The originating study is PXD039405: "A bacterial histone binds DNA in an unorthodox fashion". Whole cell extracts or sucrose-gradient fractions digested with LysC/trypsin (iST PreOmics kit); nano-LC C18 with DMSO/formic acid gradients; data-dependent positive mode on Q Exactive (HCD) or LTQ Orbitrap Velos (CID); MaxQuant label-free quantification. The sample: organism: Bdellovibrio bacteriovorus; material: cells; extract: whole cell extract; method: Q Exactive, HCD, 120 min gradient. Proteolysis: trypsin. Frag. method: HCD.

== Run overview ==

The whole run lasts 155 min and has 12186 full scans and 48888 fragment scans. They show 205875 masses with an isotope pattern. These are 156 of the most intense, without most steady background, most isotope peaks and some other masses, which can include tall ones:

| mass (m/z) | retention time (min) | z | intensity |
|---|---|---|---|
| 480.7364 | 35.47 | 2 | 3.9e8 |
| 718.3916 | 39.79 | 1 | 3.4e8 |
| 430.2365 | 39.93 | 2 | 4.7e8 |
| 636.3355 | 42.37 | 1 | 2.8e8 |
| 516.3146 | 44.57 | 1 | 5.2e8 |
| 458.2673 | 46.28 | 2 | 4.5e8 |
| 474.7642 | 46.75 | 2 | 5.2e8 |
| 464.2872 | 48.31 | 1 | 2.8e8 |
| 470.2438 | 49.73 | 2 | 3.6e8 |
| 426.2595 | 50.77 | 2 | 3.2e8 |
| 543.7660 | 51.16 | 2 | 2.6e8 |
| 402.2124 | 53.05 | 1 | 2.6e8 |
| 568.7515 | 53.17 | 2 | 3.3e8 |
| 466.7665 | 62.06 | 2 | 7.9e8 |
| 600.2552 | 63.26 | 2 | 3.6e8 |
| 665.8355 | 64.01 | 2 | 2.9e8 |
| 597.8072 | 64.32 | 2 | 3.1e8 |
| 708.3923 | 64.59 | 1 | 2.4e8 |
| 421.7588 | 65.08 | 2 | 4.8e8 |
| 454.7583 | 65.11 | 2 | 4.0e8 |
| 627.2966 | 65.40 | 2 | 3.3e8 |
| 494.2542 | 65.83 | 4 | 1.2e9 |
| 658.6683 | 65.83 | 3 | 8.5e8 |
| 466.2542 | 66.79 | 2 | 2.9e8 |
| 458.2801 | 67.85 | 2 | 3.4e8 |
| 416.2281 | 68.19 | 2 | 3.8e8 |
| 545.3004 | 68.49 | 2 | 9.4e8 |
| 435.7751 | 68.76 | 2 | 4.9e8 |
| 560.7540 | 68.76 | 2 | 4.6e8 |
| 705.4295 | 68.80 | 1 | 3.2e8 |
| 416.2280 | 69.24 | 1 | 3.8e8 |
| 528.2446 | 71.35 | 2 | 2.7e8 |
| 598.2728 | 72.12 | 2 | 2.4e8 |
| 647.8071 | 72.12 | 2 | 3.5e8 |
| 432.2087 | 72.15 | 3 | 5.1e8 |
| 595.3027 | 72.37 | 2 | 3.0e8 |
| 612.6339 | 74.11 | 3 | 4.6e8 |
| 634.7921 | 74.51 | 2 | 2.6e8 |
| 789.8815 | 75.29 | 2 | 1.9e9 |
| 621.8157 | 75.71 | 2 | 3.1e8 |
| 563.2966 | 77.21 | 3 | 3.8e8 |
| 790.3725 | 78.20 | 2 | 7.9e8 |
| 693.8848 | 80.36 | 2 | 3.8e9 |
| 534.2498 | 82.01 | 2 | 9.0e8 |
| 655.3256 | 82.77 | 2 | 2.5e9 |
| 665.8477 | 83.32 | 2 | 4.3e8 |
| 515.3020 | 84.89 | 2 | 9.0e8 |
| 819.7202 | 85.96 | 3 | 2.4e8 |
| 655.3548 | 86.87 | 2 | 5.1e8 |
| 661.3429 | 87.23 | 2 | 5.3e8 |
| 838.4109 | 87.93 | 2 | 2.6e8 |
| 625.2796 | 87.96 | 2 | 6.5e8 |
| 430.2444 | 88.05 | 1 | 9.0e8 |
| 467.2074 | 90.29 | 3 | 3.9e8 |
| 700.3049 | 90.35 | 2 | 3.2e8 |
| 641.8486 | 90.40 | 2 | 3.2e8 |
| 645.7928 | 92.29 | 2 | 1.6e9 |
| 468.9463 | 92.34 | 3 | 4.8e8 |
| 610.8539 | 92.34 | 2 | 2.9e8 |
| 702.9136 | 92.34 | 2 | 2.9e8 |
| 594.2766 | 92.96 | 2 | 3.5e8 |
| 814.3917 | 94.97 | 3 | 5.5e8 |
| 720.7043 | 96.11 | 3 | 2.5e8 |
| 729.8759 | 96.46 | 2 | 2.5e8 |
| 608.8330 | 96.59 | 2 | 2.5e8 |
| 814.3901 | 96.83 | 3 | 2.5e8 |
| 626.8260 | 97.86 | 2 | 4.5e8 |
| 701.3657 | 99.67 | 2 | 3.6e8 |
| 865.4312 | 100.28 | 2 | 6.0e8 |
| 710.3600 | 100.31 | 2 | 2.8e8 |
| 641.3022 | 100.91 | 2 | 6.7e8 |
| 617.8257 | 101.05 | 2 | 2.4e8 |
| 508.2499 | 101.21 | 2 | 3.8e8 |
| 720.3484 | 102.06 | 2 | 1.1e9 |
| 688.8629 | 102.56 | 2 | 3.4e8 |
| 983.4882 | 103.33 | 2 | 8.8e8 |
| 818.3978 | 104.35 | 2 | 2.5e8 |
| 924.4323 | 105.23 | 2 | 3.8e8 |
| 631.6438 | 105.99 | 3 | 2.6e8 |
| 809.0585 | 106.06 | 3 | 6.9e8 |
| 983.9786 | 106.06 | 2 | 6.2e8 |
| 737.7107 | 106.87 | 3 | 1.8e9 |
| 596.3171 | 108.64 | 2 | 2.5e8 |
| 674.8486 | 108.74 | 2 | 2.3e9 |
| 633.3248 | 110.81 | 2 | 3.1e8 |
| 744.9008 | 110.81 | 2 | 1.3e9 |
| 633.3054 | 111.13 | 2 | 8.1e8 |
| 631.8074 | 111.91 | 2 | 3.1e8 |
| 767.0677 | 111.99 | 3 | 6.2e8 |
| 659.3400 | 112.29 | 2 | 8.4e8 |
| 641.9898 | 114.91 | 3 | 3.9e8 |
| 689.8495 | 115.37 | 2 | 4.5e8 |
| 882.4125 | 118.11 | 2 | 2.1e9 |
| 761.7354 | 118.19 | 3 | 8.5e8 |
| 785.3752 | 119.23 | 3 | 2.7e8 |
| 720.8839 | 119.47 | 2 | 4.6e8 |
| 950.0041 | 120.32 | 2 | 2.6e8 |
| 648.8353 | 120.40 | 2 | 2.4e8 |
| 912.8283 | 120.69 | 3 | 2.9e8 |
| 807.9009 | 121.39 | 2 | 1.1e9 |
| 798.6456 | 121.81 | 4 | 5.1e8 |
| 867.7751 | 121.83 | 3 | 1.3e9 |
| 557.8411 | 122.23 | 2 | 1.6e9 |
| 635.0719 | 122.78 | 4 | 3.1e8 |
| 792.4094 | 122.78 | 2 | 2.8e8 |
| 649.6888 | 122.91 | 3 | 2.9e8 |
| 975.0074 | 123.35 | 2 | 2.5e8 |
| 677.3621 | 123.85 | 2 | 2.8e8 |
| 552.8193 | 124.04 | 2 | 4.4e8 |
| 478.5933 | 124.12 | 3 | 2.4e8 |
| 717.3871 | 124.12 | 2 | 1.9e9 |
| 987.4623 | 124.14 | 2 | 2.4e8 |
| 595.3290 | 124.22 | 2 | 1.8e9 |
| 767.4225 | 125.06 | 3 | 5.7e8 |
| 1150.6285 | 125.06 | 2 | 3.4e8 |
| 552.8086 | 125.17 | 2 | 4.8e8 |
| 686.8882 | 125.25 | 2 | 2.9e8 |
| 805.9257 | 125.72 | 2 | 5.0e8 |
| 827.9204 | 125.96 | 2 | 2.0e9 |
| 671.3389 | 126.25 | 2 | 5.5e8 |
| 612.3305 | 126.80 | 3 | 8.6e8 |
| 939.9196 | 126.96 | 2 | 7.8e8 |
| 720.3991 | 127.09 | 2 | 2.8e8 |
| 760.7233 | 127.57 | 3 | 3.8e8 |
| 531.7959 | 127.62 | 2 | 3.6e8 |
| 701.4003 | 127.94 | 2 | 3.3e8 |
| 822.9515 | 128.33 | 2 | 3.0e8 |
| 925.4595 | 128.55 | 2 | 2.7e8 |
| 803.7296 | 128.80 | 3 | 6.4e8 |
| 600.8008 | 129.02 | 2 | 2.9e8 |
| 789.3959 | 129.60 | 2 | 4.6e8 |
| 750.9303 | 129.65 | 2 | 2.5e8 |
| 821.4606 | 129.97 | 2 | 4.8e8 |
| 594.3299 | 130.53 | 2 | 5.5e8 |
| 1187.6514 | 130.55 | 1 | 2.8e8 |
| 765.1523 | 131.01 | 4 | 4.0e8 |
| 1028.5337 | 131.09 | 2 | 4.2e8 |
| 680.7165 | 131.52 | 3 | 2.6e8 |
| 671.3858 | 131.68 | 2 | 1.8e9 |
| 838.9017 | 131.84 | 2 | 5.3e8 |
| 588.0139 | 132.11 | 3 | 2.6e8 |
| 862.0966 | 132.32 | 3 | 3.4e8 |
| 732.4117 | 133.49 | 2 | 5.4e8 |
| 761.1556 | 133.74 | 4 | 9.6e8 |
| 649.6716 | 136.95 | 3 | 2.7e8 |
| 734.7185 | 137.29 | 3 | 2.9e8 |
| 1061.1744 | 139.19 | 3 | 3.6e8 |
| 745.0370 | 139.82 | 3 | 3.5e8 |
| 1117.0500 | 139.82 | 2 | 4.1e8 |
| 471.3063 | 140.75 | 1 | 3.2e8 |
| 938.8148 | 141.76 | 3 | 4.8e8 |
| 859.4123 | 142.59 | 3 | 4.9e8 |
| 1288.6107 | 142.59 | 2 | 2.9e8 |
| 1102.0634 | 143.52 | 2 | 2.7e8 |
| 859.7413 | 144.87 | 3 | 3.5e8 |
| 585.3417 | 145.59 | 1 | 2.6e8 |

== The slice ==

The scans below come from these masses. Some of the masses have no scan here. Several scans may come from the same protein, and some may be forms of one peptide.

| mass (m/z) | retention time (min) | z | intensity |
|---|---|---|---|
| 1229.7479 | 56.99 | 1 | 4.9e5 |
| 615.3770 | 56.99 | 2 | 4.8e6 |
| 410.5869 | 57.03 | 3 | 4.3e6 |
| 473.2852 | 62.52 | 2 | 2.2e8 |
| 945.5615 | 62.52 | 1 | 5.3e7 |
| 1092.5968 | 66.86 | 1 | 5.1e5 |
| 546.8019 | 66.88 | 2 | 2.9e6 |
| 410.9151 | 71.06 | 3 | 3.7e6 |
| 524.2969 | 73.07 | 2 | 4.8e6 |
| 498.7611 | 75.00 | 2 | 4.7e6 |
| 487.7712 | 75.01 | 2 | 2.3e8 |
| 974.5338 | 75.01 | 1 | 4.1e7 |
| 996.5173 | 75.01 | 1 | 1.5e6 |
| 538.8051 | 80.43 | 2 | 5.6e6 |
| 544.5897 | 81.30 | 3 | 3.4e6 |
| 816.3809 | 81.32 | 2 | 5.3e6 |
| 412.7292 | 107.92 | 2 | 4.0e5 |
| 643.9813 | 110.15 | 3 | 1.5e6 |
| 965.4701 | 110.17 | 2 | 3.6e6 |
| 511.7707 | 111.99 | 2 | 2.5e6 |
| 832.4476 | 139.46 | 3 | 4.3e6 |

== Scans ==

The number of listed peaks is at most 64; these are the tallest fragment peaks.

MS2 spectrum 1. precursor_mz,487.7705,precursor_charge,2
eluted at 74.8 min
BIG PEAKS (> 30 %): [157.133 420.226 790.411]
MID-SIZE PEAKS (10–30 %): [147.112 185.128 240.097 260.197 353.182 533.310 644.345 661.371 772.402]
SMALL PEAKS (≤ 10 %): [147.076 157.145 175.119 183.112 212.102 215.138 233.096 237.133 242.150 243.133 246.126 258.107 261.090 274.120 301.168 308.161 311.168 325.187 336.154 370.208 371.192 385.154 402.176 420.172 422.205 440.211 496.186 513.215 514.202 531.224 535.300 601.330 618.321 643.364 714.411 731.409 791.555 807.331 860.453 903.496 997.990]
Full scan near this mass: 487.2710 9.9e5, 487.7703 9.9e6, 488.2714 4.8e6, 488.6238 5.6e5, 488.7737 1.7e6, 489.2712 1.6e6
Rank 1: AIEQLC[+57.0215]LK
Assignment confidence: 99%
From: Transcription factor CBF/NF-Y/archaeal histone domain-containing protein (Bd0055, Q6MRM1)
Annotation:
- 147.112: y1 +K
- 260.197: y2 +L
- 420.226: y3 +C[+57.0215]
- 533.310: y4 +L
- 661.371: y5 +Q
- 790.411: y6 +E
- 903.496: y7 +I
- 185.128: b2 +AI
- 644.345: y5-NH3
- 772.402: y6-H2O
- 157.133: a2
- 215.138: internal IE-CO
- 240.097: internal EQ-H2O
- 242.150: internal QL
- 243.133: internal IE
- 246.126: internal LC[+57.0215]-CO
- 258.107: internal EQ
- 274.120: internal LC[+57.0215]
- 353.182: internal IEQ-H2O
- 371.192: internal IEQ
- 531.224: internal EQLC[+57.0215]

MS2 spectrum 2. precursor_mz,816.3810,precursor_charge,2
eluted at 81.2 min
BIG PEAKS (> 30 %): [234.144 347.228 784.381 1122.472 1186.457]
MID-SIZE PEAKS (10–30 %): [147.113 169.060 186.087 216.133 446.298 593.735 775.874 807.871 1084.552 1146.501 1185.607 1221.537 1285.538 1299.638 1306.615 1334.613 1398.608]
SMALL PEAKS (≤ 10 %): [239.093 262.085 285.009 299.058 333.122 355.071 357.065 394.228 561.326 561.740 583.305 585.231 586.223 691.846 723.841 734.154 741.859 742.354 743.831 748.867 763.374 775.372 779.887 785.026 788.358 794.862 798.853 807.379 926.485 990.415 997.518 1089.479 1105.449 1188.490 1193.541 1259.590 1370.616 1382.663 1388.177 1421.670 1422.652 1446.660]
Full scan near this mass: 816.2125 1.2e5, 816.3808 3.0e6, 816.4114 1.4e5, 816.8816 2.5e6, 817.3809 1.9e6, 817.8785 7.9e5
Rank 1: GQM[+15.9949]NTSAETIDVLSK, carrying a sodium ion in place of a proton (+21.982 Da) at an undetermined site
Assignment confidence: 90%
From: Transcription factor CBF/NF-Y/archaeal histone domain-containing protein (Bd0055, Q6MRM1)
Annotation:
- 147.113: y1 +K
- 234.144: y2 +S
- 347.228: y3 +L
- 446.298: y4 +V
- 561.326: y5 +D
- 926.485: y8 +E[+21.9819]TI
- 997.518: y9 +A
- 1084.552: y10 +S
- 1185.607: y11 +T
- 1299.638: y12 +N
- 1446.660: y13 +M[+15.9949]
- 723.841: y13^2+
- 186.087: b2 +GQ
- 333.122: b3 +M[+15.9949]
- 1186.457: b11
- 1285.538: b12 +V
- 1398.608: b13 +L
- 216.133: y2-H2O
- 691.846: y13-CH4SO^2+
- 169.060: b2-NH3
- 1122.472: b11-CH4SO
- 1221.537: b12-CH4SO
- 1334.613: b13-CH4SO
- 1370.616: a13
- 784.381: parent-CH4SO^2+
- 807.379: parent-H2O^2+
- 807.871: parent-NH3^2+
- 262.085: internal M[+15.9949]N

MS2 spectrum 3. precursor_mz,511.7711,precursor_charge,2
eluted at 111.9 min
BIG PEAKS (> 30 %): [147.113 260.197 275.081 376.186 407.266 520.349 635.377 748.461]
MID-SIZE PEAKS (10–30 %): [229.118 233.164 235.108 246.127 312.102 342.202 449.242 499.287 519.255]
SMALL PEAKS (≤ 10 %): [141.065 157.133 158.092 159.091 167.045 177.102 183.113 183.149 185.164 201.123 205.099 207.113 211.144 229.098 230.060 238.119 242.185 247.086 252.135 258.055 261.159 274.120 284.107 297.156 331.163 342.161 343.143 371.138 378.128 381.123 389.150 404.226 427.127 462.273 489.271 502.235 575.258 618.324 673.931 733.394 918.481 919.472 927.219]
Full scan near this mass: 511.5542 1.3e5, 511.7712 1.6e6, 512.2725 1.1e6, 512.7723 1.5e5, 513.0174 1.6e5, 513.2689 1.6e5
Rank 1: NC[+57.0215]IDLFLK
Assignment confidence: 99%
From: histidine kinase (cheA, Q6MQA1)
Annotation:
- 147.113: y1 +K
- 260.197: y2 +L
- 407.266: y3 +F
- 520.349: y4 +L
- 635.377: y5 +D
- 748.461: y6 +I
- 275.081: b2 +NC[+57.0215]
- 242.185: y2-H2O
- 258.055: b2-NH3
- 371.138: b3-NH3
- 247.086: a2
- 201.123: internal ID-CO
- 229.118: internal ID
- 233.164: internal LF-CO
- 246.127: internal C[+57.0215]I-CO
- 261.159: internal LF
- 274.120: internal C[+57.0215]I
- 342.202: internal IDL
- 376.186: internal DLF
- 389.150: internal C[+57.0215]ID
- 489.271: internal IDLF
- 502.235: internal C[+57.0215]IDL

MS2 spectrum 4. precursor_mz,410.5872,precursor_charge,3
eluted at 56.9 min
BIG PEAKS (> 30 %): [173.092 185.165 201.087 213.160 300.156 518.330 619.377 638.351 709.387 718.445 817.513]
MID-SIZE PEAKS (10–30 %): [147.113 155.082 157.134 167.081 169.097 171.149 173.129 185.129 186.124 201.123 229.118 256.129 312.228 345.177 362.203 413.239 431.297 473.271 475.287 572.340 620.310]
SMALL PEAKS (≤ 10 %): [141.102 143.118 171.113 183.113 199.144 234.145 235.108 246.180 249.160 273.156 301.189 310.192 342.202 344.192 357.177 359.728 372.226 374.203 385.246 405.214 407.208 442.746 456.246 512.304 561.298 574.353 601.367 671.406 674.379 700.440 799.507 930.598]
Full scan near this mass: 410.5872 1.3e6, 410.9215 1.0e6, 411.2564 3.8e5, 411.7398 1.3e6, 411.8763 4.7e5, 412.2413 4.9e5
Rank 1: AEVLVVTSK[+57.0215]VK
Assignment confidence: 90%
From: Transcription factor CBF/NF-Y/archaeal histone domain-containing protein (Bd0055, Q6MRM1)
Annotation:
- 147.113: y1 +K
- 246.180: y2 +V
- 431.297: y3 +K[+57.0215]
- 518.330: y4 +S
- 619.377: y5 +T
- 310.192: y5^2+
- 718.445: y6 +V
- 359.728: y6^2+
- 817.513: y7 +V
- 930.598: y8 +L
- 201.087: b2 +AE
- 300.156: b3 +V
- 413.239: b4 +L
- 512.304: b5 +V
- 601.367: y5-H2O
- 301.189: y5-H2O^2+
- 700.440: y6-H2O
- 799.507: y7-H2O
- 173.092: a2
- 385.246: a4
- 171.149: internal VV-CO
- 173.129: internal VT-CO
- 183.113: internal VT-H2O
- 185.165: internal VL-CO
- 199.144: internal VV
- 201.123: internal VT
- 213.160: internal VL
- 229.118: internal EV
- 273.156: internal SK[+57.0215]
- 312.228: internal VLV
- 342.202: internal EVL
- 372.226: internal SK[+57.0215]V
- 374.203: internal TSK[+57.0215]
- 473.271: internal VTSK[+57.0215]

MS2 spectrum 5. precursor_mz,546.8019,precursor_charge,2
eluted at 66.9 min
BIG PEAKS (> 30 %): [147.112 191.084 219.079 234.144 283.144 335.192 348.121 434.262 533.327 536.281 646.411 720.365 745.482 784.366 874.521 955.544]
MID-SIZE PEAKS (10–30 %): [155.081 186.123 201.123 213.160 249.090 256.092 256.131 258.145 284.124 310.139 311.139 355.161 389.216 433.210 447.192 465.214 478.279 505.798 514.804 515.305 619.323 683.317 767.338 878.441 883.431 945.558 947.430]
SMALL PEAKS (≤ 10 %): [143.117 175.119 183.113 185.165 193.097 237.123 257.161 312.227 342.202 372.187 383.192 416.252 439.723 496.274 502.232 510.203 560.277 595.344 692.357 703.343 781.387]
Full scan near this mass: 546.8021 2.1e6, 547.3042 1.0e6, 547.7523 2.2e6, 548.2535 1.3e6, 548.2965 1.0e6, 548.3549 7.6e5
Rank 1: M[+15.9949]AEVLVVTSK
Assignment confidence: 99%
From: Transcription factor CBF/NF-Y/archaeal histone domain-containing protein (Bd0055, Q6MRM1)
Annotation:
- 147.112: y1 +K
- 234.144: y2 +S
- 335.192: y3 +T
- 434.262: y4 +V
- 533.327: y5 +V
- 646.411: y6 +L
- 745.482: y7 +V
- 874.521: y8 +E
- 945.558: y9 +A
- 219.079: b2 +M[+15.9949]A
- 348.121: b3 +E
- 447.192: b4 +V
- 560.277: b5 +L
- 416.252: y4-H2O
- 155.081: b2-CH4SO
- 284.124: b3-CH4SO
- 383.192: b4-CH4SO
- 496.274: b5-CH4SO
- 595.344: b6-CH4SO
- 191.084: a2
- 514.804: parent-CH4SO^2+
- 183.113: internal VT-H2O
- 185.165: internal VL-CO
- 201.123: internal VT
- 213.160: internal VL
- 312.227: internal VLV
- 342.202: internal EVL
- 515.305: parent-CH4SO^2+ iso1

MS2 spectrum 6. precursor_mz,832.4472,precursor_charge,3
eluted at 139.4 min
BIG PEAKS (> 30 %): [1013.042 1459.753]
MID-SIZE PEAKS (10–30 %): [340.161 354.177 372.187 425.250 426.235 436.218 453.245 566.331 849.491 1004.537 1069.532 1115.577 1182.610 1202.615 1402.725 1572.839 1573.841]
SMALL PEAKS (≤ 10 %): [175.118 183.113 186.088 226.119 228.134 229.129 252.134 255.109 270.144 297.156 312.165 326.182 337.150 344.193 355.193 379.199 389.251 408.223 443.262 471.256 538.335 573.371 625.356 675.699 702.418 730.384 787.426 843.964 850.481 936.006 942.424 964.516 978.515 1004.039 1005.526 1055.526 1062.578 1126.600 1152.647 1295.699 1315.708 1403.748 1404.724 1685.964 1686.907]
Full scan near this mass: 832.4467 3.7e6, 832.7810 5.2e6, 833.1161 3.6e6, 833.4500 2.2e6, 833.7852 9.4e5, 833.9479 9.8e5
Rank 1: GSVGAVPGGQLLGSLSHEFEALLTR
Assignment confidence: 99%
From: histidine kinase (cheA, Q6MQA1)
Annotation:
- 175.118: y1 +R
- 389.251: y3 +LT
- 573.371: y5 +AL
- 702.418: y6 +E
- 849.491: y7 +F
- 425.250: y7^2+
- 978.515: y8 +E
- 1115.577: y9 +H
- 1202.615: y10 +S
- 1315.708: y11 +L
- 1402.725: y12 +S
- 1459.753: y13 +G
- 730.384: y13^2+
- 1572.839: y14 +L
- 936.006: y17^2+ +GQL
- 964.516: y18^2+ +G
- 1013.042: y19^2+ +P
- 1062.578: y20^2+ +V
- 1126.600: y22^2+ +GA
- 372.187: b5
- 471.256: b6 +V
- 1004.039: y19-H2O^2+
- 1004.537: y19-NH3^2+
- 226.119: b3-H2O
- 354.177: b5-H2O
- 453.245: b6-H2O
- 344.193: a5
- 443.262: a6
- 186.088: internal GQ
- 228.134: internal VGA
- 340.161: internal PGGQ
- 566.331: internal PGGQLL
- 1573.841: y14 iso1

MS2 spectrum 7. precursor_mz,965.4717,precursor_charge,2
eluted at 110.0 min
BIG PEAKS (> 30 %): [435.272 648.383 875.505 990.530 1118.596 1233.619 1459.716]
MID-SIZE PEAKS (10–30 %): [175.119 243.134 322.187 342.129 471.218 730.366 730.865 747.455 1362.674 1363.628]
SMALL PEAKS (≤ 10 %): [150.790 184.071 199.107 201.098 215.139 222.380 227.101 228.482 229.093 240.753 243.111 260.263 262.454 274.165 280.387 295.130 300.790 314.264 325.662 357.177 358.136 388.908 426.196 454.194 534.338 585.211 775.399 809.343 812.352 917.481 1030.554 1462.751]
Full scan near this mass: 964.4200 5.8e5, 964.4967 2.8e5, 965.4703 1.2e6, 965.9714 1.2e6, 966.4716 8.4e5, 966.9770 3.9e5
Rank 1: LENNPEDQDQVNVLFR
Assignment confidence: 99%
From: histidine kinase (cheA, Q6MQA1)
Annotation:
- 175.119: y1 +R
- 322.187: y2 +F
- 435.272: y3 +L
- 534.338: y4 +V
- 648.383: y5 +N
- 747.455: y6 +V
- 875.505: y7 +Q
- 990.530: y8 +D
- 1118.596: y9 +Q
- 1233.619: y10 +D
- 1362.674: y11 +E
- 1459.716: y12 +P
- 730.366: y12^2+
- 243.134: b2 +LE
- 357.177: b3 +N
- 471.218: b4 +N
- 812.352: b7 +PED
- 454.194: b4-NH3
- 215.139: a2
- 199.107: internal PE-CO
- 201.098: internal NN-CO
- 227.101: internal PE
- 229.093: internal NN
- 342.129: internal PED
- 358.136: internal ENN
- 585.211: internal PEDQD

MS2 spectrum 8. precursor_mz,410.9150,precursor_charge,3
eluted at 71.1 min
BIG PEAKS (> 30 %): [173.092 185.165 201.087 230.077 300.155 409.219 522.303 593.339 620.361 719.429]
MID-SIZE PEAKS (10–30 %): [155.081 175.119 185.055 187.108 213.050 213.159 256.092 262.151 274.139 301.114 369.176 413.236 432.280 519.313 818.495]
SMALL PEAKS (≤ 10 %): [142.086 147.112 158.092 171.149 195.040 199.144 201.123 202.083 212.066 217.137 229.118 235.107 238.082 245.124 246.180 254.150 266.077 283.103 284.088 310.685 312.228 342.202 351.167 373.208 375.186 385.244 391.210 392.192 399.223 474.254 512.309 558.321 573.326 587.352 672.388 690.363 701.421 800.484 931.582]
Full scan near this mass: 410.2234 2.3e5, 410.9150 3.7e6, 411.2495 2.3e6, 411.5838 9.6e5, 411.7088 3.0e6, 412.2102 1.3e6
Relative to scan 4, the neutral mass is about 0.98 Da heavier. The peaks in common include that scan's b2, b3, b4, b5, y1 and y2. Moved by the same mass, divided by the ion's charge: scan 4's y3 to 432.280, y4 to 519.313, y5 to 620.361, y5^2+ to 310.685, y6 to 719.429.
Rank 1: AEVLVVTSK[+58.0055]VK
Assignment confidence: 75%
Other possibilities: something else 25%
From: Transcription factor CBF/NF-Y/archaeal histone domain-containing protein (Bd0055, Q6MRM1), if the peptide is right
Annotation:
- 147.112: y1 +K
- 246.180: y2 +V
- 432.280: y3 +K[+58.0055]
- 519.313: y4 +S
- 620.361: y5 +T
- 310.685: y5^2+
- 719.429: y6 +V
- 818.495: y7 +V
- 931.582: y8 +L
- 201.087: b2 +AE
- 300.155: b3 +V
- 413.236: b4 +L
- 512.309: b5 +V
- 701.421: y6-H2O
- 800.484: y7-H2O
- 173.092: a2
- 385.244: a4
- 312.228: internal VLV
- 342.202: internal EVL
- 373.208: internal SK[+58.0055]V
- 375.186: internal TSK[+58.0055]
- 474.254: internal VTSK[+58.0055]

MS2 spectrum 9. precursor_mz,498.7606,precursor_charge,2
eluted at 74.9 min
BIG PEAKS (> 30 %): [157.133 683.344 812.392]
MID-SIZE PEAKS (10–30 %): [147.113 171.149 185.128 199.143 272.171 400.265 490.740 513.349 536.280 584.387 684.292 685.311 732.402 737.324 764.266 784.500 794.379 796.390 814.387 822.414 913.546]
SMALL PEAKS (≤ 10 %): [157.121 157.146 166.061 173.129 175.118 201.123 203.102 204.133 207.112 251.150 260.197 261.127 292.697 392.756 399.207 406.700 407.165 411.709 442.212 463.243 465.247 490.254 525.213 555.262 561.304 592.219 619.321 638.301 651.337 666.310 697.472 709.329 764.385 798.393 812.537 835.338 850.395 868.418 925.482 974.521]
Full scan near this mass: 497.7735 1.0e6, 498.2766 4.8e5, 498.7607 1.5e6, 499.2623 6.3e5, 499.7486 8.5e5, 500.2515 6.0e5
Compared with scan 1, this peptide measures about 21.98 Da heavier. The peaks in common include scan 1's b2, y1 and y2. Shifted by that mass: that scan's y6 to 812.392, y7 to 925.482.
Rank 1: AIEQLC[+57.0215]LK and a sodium ion in place of a proton (+21.982 Da), position not fixed by the fragments
Assignment confidence: 90%
From: Transcription factor CBF/NF-Y/archaeal histone domain-containing protein (Bd0055, Q6MRM1)
Annotation:
- 147.113: y1 +K
- 260.197: y2 +L
- 812.392: y6
- 406.700: y6^2+
- 925.482: y7 +I
- 463.243: y7^2+
- 185.128: b2 +AI
- 737.324: b6
- 794.379: y6-H2O
- 157.133: a2
- 709.329: a6
- 490.254: parent-NH3^2+

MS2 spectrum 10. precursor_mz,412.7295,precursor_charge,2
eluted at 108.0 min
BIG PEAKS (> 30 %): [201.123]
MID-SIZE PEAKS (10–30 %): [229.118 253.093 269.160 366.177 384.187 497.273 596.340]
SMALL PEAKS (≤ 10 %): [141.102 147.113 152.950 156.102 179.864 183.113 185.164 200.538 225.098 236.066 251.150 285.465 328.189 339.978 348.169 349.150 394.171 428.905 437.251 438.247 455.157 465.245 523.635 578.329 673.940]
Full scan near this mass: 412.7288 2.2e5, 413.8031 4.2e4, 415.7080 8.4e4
Rank 1: DIVIDHL
Assignment confidence: 99%
From: Transcription factor CBF/NF-Y/archaeal histone domain-containing protein (Bd0055, Q6MRM1)
Annotation:
- 269.160: y2 +HL
- 384.187: y3 +D
- 497.273: y4 +I
- 596.340: y5 +V
- 229.118: b2 +DI
- 328.189: b3 +V
- 251.150: y2-H2O
- 366.177: y3-H2O
- 578.329: y5-H2O
- 201.123: a2
- 225.098: internal DH-CO
- 253.093: internal DH
- 465.245: internal VIDH

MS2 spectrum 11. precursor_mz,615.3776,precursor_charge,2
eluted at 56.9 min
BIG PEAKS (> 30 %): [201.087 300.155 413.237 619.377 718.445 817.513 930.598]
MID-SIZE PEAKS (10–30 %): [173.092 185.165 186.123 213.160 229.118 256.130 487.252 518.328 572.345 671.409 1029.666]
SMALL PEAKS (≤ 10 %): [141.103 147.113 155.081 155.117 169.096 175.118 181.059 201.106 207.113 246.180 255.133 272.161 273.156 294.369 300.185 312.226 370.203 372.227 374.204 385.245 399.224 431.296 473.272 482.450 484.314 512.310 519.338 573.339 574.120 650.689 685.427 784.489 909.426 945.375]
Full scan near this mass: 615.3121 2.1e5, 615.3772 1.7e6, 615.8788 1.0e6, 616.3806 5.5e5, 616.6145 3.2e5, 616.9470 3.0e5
Same neutral mass as scan 4, in a different charge state and at about the same time. Recurring here: that scan's y1, y2, y3, y4, y5, y6, y7 and y8.
Rank 1: AEVLVVTSK[+57.0215]VK
Assignment confidence: 90%
From: Transcription factor CBF/NF-Y/archaeal histone domain-containing protein (Bd0055, Q6MRM1)
Annotation:
- 147.113: y1 +K
- 246.180: y2 +V
- 431.296: y3 +K[+57.0215]
- 518.328: y4 +S
- 619.377: y5 +T
- 718.445: y6 +V
- 817.513: y7 +V
- 930.598: y8 +L
- 1029.666: y9 +V
- 201.087: b2 +AE
- 300.155: b3 +V
- 413.237: b4 +L
- 512.310: b5 +V
- 173.092: a2
- 272.161: a3
- 385.245: a4
- 484.314: a5
- 185.165: internal VL-CO
- 213.160: internal VL
- 229.118: internal EV
- 273.156: internal SK[+57.0215]
- 312.226: internal VLV
- 374.204: internal TSK[+57.0215]
- 473.272: internal VTSK[+57.0215]

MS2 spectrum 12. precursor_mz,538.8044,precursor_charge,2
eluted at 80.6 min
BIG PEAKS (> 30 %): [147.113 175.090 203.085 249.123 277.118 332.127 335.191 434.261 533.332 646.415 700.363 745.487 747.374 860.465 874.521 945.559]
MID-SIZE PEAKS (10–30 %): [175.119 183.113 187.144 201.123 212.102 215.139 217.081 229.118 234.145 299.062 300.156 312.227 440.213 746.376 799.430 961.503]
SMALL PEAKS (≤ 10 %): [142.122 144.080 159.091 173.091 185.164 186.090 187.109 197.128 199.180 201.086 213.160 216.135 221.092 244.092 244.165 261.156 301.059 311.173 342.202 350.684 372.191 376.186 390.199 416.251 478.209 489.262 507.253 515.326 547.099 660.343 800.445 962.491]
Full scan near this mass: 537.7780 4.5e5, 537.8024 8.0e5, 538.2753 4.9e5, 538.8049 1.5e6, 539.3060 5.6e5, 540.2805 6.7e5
Against scan 5, the neutral mass is about 16.00 Da lighter. The peaks in common include scan 5's y2, y3, y4, y5, y6, y7, y8 and y9. Shifted by that mass: that scan's b2 to 203.085, b3 to 332.127.
Rank 1: MAEVLVVTSK
Assignment confidence: 99%
From: Transcription factor CBF/NF-Y/archaeal histone domain-containing protein (Bd0055, Q6MRM1)
Annotation:
- 147.113: y1 +K
- 234.145: y2 +S
- 335.191: y3 +T
- 434.261: y4 +V
- 533.332: y5 +V
- 646.415: y6 +L
- 745.487: y7 +V
- 874.521: y8 +E
- 945.559: y9 +A
- 203.085: b2 +MA
- 332.127: b3 +E
- 216.135: y2-H2O
- 416.251: y4-H2O
- 515.326: y5-H2O
- 175.090: a2
- 173.091: internal AE-CO
- 183.113: internal VT-H2O
- 185.164: internal VL-CO
- 201.086: internal AE
- 201.123: internal VT
- 213.160: internal VL
- 229.118: internal EV
- 300.156: internal AEV
- 312.227: internal VLV
- 342.202: internal EVL

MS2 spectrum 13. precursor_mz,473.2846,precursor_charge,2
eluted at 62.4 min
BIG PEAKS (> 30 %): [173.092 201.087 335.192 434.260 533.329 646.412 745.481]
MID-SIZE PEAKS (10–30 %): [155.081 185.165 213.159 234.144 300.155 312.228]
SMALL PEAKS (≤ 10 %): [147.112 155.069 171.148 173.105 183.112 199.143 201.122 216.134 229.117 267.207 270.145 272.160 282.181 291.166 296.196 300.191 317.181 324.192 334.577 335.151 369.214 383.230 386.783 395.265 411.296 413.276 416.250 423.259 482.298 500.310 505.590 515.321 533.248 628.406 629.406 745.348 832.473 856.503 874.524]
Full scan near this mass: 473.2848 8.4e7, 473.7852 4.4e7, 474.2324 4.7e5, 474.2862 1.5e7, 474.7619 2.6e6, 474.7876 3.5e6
Relative to scan 12, this peptide measures about 131.04 Da lighter. The peaks in common include that scan's y1, y2, y3, y4, y5, y6, y7 and y8. Moved by the same mass: scan 12's b3 to 201.087 (b2 here).
Rank 1: AEVLVVTSK
Assignment confidence: 99%
From: Transcription factor CBF/NF-Y/archaeal histone domain-containing protein (Bd0055, Q6MRM1)
Annotation:
- 147.112: y1 +K
- 234.144: y2 +S
- 335.192: y3 +T
- 434.260: y4 +V
- 533.329: y5 +V
- 646.412: y6 +L
- 745.481: y7 +V
- 874.524: y8 +E
- 201.087: b2 +AE
- 300.155: b3 +V
- 216.134: y2-H2O
- 317.181: y3-H2O
- 416.250: y4-H2O
- 515.321: y5-H2O
- 628.406: y6-H2O
- 173.092: a2
- 272.160: a3
- 171.148: internal VV-CO
- 183.112: internal VT-H2O
- 185.165: internal VL-CO
- 199.143: internal VV
- 201.122: internal VT
- 213.159: internal VL
- 229.117: internal EV
- 282.181: internal VVT-H2O
- 300.191: internal VVT
- 312.228: internal VLV
- 411.296: internal VLVV
- 413.276: internal LVVT

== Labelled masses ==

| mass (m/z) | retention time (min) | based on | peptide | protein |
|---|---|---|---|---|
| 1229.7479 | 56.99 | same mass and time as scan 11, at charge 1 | AEVLVVTSK[+57.0215]VK | Transcription factor CBF/NF-Y/archaeal histone domain-containing protein (Q6MRM1) |
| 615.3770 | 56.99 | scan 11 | AEVLVVTSK[+57.0215]VK | Transcription factor CBF/NF-Y/archaeal histone domain-containing protein (Q6MRM1) |
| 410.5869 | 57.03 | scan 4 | AEVLVVTSK[+57.0215]VK | Transcription factor CBF/NF-Y/archaeal histone domain-containing protein (Q6MRM1) |
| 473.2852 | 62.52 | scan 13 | AEVLVVTSK | Transcription factor CBF/NF-Y/archaeal histone domain-containing protein (Q6MRM1) |
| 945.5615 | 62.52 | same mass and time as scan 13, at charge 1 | AEVLVVTSK | Transcription factor CBF/NF-Y/archaeal histone domain-containing protein (Q6MRM1) |
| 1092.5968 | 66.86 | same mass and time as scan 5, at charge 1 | M[+15.9949]AEVLVVTSK | Transcription factor CBF/NF-Y/archaeal histone domain-containing protein (Q6MRM1) |
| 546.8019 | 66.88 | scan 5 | M[+15.9949]AEVLVVTSK | Transcription factor CBF/NF-Y/archaeal histone domain-containing protein (Q6MRM1) |
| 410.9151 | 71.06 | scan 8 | AEVLVVTSK[+58.0055]VK (uncertain) | Transcription factor CBF/NF-Y/archaeal histone domain-containing protein (Q6MRM1), if the peptide is right |
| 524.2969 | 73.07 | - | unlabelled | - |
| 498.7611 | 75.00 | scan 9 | AIEQLC[+57.0215]LK + a sodium ion in place of a proton (+21.982 Da) (site open) | Transcription factor CBF/NF-Y/archaeal histone domain-containing protein (Q6MRM1) |
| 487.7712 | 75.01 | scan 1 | AIEQLC[+57.0215]LK | Transcription factor CBF/NF-Y/archaeal histone domain-containing protein (Q6MRM1) |
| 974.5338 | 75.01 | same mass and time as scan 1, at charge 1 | AIEQLC[+57.0215]LK | Transcription factor CBF/NF-Y/archaeal histone domain-containing protein (Q6MRM1) |
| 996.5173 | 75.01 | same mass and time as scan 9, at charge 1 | AIEQLC[+57.0215]LK with a sodium ion in place of a proton (+21.982 Da); the site is not settled | Transcription factor CBF/NF-Y/archaeal histone domain-containing protein (Q6MRM1) |
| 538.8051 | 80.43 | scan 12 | MAEVLVVTSK | Transcription factor CBF/NF-Y/archaeal histone domain-containing protein (Q6MRM1) |
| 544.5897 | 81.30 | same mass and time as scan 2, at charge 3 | GQM[+15.9949]NTSAETIDVLSK with a sodium ion in place of a proton (+21.982 Da) (unlocalised) | Transcription factor CBF/NF-Y/archaeal histone domain-containing protein (Q6MRM1) |
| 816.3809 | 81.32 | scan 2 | GQM[+15.9949]NTSAETIDVLSK, carrying a sodium ion in place of a proton (+21.982 Da) at an undetermined site | Transcription factor CBF/NF-Y/archaeal histone domain-containing protein (Q6MRM1) |
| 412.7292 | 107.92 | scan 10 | DIVIDHL | Transcription factor CBF/NF-Y/archaeal histone domain-containing protein (Q6MRM1) |
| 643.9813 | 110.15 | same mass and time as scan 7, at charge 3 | LENNPEDQDQVNVLFR | cheA |
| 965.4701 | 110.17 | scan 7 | LENNPEDQDQVNVLFR | cheA |
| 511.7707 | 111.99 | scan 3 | NC[+57.0215]IDLFLK | cheA |
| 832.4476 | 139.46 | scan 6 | GSVGAVPGGQLLGSLSHEFEALLTR | cheA |

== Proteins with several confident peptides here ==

- Scans 1, 2, 4, 5, 9, 10, 11, 12 and 13: 6 peptides of Transcription factor CBF/NF-Y/archaeal histone domain-containing protein (Bd0055, Q6MRM1). These scans cover residues 1-12, 19-41 and 58-64 of its 64 residues. Scan 8 may belong here too.
- Scans 3, 6 and 7: 3 peptides of histidine kinase (cheA, Q6MQA1). These scans cover residues 49-64, 71-95 and 106-113 of its 578 residues.